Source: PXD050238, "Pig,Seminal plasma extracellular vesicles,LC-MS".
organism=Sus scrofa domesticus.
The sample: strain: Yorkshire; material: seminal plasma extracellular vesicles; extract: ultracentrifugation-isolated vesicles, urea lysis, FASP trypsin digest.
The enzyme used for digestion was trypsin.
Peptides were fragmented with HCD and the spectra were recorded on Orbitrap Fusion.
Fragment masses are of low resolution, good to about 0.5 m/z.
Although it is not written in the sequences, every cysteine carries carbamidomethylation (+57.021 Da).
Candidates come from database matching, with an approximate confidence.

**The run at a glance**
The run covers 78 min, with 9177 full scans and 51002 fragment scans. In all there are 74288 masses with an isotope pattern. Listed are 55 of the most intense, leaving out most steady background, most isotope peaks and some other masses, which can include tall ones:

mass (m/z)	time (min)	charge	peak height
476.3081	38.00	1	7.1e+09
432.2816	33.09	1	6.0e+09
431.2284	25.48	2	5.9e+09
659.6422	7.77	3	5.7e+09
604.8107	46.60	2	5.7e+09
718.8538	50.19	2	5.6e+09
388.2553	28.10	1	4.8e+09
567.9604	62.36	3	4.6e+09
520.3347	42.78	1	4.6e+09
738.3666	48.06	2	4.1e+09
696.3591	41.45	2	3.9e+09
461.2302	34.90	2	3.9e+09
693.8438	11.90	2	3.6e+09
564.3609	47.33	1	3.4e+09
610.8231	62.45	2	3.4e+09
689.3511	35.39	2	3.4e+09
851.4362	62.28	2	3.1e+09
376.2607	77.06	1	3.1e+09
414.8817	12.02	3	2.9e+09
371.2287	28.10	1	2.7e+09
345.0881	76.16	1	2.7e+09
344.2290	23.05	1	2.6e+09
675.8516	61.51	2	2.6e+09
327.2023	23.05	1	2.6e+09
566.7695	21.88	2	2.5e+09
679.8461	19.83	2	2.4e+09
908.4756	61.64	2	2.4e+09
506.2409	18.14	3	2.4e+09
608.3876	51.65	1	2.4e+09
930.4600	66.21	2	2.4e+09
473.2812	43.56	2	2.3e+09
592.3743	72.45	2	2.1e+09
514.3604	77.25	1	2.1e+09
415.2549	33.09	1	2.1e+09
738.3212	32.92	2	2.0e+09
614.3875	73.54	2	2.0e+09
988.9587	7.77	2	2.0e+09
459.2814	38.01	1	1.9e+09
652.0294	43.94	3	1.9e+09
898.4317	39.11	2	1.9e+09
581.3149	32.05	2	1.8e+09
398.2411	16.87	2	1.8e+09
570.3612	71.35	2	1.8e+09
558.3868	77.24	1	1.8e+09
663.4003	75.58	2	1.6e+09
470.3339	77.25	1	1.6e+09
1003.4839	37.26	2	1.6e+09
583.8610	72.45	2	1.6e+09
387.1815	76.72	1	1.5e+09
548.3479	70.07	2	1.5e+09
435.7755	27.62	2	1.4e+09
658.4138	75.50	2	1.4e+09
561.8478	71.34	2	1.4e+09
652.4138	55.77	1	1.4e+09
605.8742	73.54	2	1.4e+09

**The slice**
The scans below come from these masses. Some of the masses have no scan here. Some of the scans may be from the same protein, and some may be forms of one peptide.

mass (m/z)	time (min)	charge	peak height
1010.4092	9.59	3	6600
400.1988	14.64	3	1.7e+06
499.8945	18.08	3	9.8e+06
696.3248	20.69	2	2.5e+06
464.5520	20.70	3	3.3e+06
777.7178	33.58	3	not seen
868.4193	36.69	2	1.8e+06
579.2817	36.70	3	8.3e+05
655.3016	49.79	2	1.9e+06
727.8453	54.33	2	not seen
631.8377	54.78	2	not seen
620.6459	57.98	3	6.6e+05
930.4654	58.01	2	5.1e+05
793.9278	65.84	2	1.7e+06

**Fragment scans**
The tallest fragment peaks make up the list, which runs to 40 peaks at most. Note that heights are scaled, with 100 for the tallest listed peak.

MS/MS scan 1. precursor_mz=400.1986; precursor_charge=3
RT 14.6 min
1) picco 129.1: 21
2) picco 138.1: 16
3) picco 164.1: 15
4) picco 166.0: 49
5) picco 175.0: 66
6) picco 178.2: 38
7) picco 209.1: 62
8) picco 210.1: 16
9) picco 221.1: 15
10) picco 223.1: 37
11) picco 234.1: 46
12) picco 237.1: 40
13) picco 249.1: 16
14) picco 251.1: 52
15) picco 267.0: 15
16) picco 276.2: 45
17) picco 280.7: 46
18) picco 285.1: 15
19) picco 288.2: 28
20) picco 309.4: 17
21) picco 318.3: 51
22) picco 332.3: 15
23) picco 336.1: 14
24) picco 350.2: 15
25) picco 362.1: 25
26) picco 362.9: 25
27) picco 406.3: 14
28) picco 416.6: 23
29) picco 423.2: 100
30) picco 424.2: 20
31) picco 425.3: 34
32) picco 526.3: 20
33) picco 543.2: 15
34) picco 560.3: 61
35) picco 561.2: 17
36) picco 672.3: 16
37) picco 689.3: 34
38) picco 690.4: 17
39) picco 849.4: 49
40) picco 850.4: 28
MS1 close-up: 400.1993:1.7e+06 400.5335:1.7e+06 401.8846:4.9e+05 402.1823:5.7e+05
Likeliest peptide: LHVCEHFTR - 99%
Labelled peaks:
- y1, 175.0
- a2, 223.1
- b2, 251.1
- y2, 276.2
- y4(2+), 280.7
- b3, 350.2
- y3-NH3, 406.3
- y3, 423.2
- y3+i, 424.2
- y6(2+), 425.3
- y8(2+) or y4-NH3, 543.2
- y4, 560.3
- y4+i, 561.2
- y5-NH3, 672.3
- y5, 689.3
- y5+i, 690.4
- y6, 849.4
- y6+i, 850.4

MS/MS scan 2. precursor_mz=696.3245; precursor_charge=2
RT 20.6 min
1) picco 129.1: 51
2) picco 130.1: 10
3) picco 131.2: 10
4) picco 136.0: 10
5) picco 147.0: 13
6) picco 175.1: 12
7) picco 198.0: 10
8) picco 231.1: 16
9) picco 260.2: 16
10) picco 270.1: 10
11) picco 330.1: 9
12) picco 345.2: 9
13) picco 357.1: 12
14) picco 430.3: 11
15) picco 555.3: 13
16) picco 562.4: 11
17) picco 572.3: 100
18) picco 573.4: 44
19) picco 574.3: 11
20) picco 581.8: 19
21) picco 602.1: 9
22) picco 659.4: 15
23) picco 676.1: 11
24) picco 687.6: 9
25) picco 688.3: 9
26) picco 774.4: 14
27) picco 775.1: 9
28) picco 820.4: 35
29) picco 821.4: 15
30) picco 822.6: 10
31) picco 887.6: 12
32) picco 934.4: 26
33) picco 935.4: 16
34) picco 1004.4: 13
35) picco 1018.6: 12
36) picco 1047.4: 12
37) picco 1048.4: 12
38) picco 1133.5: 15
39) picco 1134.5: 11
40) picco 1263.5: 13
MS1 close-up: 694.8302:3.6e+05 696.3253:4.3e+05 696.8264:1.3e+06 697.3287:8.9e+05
Likeliest peptide: KSEICSDPWNR - 99%
Labelled peaks:
- y1, 175.1
- b3, 345.2
- a4, 430.3
- y4-NH3, 555.3
- y4, 572.3
- y4+i, 573.4
- precursor-H2O(2+), 687.6
- b6-NH3, 688.3
- y6, 774.4
- b7, 820.4
- b7+i, 821.4
- y7, 934.4
- y7+i, 935.4
- y8, 1047.4
- y10, 1263.5

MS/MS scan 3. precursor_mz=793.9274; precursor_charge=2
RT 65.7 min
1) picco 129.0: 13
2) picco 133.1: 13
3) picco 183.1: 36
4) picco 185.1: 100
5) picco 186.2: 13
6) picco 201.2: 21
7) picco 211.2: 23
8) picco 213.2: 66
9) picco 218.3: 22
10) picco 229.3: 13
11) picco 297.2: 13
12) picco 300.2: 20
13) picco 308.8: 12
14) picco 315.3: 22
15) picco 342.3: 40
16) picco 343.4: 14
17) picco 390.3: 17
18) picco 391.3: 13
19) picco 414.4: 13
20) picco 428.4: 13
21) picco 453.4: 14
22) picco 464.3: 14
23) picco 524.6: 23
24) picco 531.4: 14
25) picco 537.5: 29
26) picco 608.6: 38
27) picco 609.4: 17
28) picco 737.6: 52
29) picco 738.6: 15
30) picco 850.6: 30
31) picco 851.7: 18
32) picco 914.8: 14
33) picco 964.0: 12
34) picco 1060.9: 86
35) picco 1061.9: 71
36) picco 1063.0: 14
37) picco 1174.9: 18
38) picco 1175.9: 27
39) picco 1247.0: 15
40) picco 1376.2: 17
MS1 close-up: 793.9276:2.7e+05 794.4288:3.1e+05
Likeliest peptide: not identified

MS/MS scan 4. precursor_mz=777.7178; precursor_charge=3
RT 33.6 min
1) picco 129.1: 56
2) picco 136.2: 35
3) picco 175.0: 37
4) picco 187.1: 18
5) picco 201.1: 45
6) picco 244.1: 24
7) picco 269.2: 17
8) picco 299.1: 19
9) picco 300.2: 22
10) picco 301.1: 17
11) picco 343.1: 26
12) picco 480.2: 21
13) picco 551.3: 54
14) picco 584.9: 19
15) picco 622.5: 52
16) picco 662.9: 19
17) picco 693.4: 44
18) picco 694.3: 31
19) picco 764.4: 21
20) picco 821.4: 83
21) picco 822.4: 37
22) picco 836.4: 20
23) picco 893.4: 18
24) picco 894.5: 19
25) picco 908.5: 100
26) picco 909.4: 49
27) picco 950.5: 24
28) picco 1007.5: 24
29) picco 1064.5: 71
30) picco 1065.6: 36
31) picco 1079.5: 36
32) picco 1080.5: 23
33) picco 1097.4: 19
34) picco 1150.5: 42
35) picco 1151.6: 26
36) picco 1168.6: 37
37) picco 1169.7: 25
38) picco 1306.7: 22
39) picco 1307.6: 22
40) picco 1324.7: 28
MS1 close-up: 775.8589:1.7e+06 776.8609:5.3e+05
Likeliest peptide: EPVNREEGGEAVGVSGAAAASAFR - 99%
Labelled peaks:
- y1, 175.0
- b5(2+), 299.1
- y4, 480.2
- y5, 551.3
- b11(2+), 584.9
- y6, 622.5
- b13(2+), 662.9
- y7, 693.4
- y8, 764.4
- y9, 821.4
- y9+i, 822.4
- b7-H2O, 836.4
- b8-H2O, 893.4
- b8-NH3, 894.5
- y10, 908.5
- y10+i, 909.4
- b9-H2O, 950.5
- y11, 1007.5
- y12, 1064.5
- y12+i, 1065.6
- b23(2+) or b10-H2O, 1079.5
- b10, 1097.4
- b11-H2O, 1150.5
- b11, 1168.6
- b11+i, 1169.7
- b13-H2O, 1306.7
- b13-NH3, 1307.6
- b13, 1324.7

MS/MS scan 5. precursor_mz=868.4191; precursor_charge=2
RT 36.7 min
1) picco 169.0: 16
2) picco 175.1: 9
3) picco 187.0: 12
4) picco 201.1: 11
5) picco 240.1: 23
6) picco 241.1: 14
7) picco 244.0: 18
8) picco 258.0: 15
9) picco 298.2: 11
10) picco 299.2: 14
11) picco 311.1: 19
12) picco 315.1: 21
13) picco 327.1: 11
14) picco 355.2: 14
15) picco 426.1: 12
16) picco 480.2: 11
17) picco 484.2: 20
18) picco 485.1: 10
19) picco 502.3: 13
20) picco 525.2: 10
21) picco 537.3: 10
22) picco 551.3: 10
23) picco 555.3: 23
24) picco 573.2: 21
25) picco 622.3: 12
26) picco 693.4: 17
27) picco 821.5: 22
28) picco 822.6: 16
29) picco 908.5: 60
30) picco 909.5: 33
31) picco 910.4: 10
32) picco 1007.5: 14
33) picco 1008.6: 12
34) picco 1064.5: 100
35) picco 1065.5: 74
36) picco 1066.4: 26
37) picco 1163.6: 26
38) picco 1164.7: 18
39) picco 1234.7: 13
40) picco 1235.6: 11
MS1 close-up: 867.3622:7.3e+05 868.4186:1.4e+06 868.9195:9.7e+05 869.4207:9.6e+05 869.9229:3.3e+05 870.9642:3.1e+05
Against scan 4, this peptide measures about 595.31 Da lighter. Shared peaks include that scan's y4, y5, y6, y7, y9, y10, y11 and y12. Moved by the same mass: scan 4's b10 to 502.3 (b5 here), b11 to 573.2 (b6 here).
Likeliest peptide: EEGGEAVGVSGAAAASAFR - 98%
Labelled peaks:
- y1, 175.1
- b3-H2O, 298.2
- b4-H2O, 355.2
- y4, 480.2
- b5-H2O, 484.2
- b5, 502.3
- y5, 551.3
- b6-H2O, 555.3
- b6, 573.2
- y6, 622.3
- y7, 693.4
- y9, 821.5
- y10, 908.5
- y10+i, 909.5
- y11, 1007.5
- y11+i, 1008.6
- y12, 1064.5
- y12+i, 1065.5
- y13, 1163.6
- y13+i, 1164.7
- y14, 1234.7
- y14+i, 1235.6

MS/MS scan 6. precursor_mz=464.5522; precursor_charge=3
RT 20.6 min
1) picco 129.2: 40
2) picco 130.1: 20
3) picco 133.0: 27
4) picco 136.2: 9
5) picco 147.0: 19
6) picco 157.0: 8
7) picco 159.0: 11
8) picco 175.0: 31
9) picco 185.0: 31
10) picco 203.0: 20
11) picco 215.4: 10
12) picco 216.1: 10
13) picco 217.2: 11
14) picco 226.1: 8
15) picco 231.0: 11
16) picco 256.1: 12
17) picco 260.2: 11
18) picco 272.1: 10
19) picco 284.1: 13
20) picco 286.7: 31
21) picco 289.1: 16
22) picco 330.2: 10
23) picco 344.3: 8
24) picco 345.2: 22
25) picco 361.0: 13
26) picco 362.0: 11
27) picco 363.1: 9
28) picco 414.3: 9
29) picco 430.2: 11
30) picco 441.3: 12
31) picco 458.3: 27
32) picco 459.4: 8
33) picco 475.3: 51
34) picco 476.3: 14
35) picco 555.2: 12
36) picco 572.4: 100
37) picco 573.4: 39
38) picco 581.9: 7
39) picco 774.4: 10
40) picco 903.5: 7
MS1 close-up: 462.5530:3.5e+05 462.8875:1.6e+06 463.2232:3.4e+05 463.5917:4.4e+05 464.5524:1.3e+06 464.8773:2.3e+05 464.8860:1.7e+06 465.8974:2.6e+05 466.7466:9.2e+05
Same neutral mass as scan 2, at another charge and at about the same time. The peaks in common include that scan's b3, y1, y4 and y6.
Likeliest peptide: KSEICSDPWNR - 99%
Labelled peaks:
- y1-H2O, 157.0
- imm(W), 159.0
- y1, 175.0
- b2, 216.1
- y2-NH3, 272.1
- y4(2+), 286.7
- y2, 289.1
- b3, 345.2
- a4, 430.2
- b4-NH3, 441.3
- b4, 458.3
- y3, 475.3
- y3+i, 476.3
- y4-NH3, 555.2
- y4, 572.4
- y4+i, 573.4
- y6, 774.4

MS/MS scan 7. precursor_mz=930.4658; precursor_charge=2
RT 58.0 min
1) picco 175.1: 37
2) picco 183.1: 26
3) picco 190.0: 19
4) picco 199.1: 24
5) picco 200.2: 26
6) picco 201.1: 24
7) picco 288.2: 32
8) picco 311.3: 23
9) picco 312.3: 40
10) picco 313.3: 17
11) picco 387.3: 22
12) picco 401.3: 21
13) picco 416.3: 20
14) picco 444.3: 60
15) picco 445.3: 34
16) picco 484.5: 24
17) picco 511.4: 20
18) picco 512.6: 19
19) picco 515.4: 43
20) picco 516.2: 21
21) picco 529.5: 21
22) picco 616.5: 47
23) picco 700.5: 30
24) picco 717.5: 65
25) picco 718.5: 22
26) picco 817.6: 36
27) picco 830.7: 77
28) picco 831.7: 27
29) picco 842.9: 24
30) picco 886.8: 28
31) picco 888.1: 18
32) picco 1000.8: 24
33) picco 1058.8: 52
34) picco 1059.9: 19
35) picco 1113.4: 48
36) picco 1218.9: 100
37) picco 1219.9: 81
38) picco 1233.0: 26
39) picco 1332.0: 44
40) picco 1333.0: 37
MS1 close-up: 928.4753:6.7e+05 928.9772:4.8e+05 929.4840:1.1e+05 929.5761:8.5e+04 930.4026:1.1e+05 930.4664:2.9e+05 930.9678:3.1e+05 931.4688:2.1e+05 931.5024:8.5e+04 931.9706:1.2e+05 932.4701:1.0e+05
Likeliest peptide: LSEAQLCEVLTTAGPDR - 99%
Labelled peaks:
- y1, 175.1
- b2-H2O, 183.1
- b3-H2O, 312.3
- y3, 387.3
- b4, 401.3
- y4, 444.3
- b5-H2O, 511.4
- y5, 515.4
- b5, 529.5
- y6, 616.5
- y7, 717.5
- y7+i, 718.5
- y8, 830.7
- y8+i, 831.7
- y10, 1058.8
- y10+i, 1059.9
- y11, 1218.9
- y11+i, 1219.9
- y12, 1332.0
- y12+i, 1333.0

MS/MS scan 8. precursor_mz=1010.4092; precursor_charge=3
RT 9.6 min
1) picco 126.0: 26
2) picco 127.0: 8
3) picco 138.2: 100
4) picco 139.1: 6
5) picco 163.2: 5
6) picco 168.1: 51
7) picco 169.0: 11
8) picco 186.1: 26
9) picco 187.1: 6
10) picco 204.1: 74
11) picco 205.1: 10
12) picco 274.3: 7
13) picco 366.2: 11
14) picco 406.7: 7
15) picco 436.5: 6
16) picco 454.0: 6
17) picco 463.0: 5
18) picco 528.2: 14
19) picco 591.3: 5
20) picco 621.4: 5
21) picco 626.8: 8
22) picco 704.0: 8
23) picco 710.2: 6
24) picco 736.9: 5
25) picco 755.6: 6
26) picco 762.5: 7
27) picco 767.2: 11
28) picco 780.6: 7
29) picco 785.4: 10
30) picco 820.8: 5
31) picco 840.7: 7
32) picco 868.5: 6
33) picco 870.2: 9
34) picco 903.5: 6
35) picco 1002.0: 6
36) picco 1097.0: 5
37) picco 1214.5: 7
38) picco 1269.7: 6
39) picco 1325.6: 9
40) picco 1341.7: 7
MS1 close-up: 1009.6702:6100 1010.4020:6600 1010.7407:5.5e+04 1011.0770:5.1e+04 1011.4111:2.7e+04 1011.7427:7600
Likeliest peptide: not identified

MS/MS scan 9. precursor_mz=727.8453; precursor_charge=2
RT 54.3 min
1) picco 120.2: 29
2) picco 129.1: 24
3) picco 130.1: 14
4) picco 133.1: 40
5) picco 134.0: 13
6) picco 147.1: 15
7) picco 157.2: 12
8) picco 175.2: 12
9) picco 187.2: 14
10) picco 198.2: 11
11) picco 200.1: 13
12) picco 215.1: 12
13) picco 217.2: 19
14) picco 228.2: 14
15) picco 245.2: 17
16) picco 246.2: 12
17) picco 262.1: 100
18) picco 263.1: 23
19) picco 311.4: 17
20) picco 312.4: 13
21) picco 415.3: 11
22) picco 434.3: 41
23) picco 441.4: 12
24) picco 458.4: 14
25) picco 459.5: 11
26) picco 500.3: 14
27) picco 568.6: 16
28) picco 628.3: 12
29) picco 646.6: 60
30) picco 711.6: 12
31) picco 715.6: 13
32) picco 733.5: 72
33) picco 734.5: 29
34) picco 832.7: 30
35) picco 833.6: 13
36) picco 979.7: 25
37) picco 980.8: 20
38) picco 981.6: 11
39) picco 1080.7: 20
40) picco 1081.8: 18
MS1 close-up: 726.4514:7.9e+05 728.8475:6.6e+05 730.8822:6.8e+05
Likeliest peptide: FNLTFVSPDGDDK - 99%
Labelled peaks:
- y1, 147.1
- b2-NH3, 245.2
- y2 or b2, 262.1
- y4, 434.3
- b4-H2O, 458.4
- y6, 646.6
- y7-H2O, 715.6
- y7, 733.5
- y7+i, 734.5
- y8, 832.7
- y8+i, 833.6
- y9, 979.7
- y10, 1080.7

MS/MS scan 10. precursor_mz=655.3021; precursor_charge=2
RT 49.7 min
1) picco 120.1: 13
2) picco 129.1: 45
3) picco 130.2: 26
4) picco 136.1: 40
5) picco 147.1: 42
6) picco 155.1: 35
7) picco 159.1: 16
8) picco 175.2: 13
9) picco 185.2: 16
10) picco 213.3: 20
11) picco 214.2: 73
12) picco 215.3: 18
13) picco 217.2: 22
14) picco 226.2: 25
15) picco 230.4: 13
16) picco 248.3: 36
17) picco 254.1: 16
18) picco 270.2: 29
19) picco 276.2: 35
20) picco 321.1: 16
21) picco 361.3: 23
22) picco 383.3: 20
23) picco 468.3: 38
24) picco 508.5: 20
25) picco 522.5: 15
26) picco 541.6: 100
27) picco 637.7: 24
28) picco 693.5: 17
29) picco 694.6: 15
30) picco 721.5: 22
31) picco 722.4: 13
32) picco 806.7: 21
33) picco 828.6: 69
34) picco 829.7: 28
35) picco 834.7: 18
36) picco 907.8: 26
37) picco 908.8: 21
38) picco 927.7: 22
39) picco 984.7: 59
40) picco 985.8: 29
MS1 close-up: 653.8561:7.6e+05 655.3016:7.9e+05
Likeliest peptide: [Acetyl]-ADPGVCCFITK - 99%
Labelled peaks:
- imm(F), 120.1
- y1-H2O, 129.1
- y1, 147.1
- y2-H2O, 230.4
- y2, 248.3
- y3, 361.3
- b4, 383.3
- y4, 508.5
- y9(2+), 541.6
- y6, 828.6
- y6+i, 829.7
- y7, 927.7
- y8, 984.7
- y8+i, 985.8

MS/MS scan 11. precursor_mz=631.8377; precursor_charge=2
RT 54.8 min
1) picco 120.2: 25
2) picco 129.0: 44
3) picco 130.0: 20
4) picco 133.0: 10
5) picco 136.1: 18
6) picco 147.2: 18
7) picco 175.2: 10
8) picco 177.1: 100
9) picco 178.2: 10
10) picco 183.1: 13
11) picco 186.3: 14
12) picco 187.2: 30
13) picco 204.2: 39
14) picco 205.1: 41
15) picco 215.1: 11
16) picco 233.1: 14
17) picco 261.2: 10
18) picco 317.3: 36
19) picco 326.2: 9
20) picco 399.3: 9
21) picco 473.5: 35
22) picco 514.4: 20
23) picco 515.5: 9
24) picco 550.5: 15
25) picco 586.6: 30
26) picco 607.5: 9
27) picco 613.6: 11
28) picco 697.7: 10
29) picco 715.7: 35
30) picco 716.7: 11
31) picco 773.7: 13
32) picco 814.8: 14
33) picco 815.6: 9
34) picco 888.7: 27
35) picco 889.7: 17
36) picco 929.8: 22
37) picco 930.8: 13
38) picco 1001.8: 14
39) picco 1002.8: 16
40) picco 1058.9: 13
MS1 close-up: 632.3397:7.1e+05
Likeliest peptide: GFEN[Deamidated]VELGVIGK - 98%
Labelled peaks:
- imm(F), 120.2
- y1, 147.2
- a2, 177.1
- y2-H2O, 186.3
- b2-H2O or y2-NH3, 187.2
- y2, 204.2
- b2, 205.1
- y3, 317.3
- y5, 473.5
- y6, 586.6
- y7, 715.7
- y7+i, 716.7
- y8, 814.8
- y8+i, 815.6
- y9, 929.8
- y9+i, 930.8
- y10, 1058.9

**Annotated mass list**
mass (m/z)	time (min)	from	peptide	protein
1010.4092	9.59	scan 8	unknown	-
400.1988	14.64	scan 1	LHVCEHFTR	Zinc finger CCCH-type containing, antiviral 1 (A0A8D0X691)
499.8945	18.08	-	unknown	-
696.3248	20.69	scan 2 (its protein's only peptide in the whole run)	KSEICSDPWNR	SPAG11 (rests on one peptide)
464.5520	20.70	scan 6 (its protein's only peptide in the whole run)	KSEICSDPWNR	SPAG11 (rests on one peptide)
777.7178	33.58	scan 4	EPVNREEGGEAVGVSGAAAASAFR	FAM177A1
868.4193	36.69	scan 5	EEGGEAVGVSGAAAASAFR	FAM177A1
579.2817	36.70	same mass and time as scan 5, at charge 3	EEGGEAVGVSGAAAASAFR	FAM177A1
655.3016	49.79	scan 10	[Acetyl]-ADPGVCCFITK	Zinc finger CCCH-type containing, antiviral 1 (A0A8D0X691)
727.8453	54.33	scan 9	FNLTFVSPDGDDK	TARS1
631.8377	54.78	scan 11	GFEN[Deamidated]VELGVIGK	FAM177A1
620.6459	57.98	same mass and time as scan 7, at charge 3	LSEAQLCEVLTTAGPDR	Zinc finger CCCH-type containing, antiviral 1 (A0A8D0X691)
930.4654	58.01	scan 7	LSEAQLCEVLTTAGPDR	Zinc finger CCCH-type containing, antiviral 1 (A0A8D0X691)
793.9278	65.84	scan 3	unknown	-

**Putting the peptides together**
- Scans 1, 7 and 10: 3 peptides of Zinc finger CCCH-type containing, antiviral 1 (A0A8D0X691). These scans cover residues 2-12, 32-48 and 171-179 of its 895 residues.
- Scans 4, 5 and 11: 3 peptides of Family with sequence similarity 177 member A1 (FAM177A1, A0A4X1T9S1). These scans cover residues 27-50 and 61-72 of its 255 residues.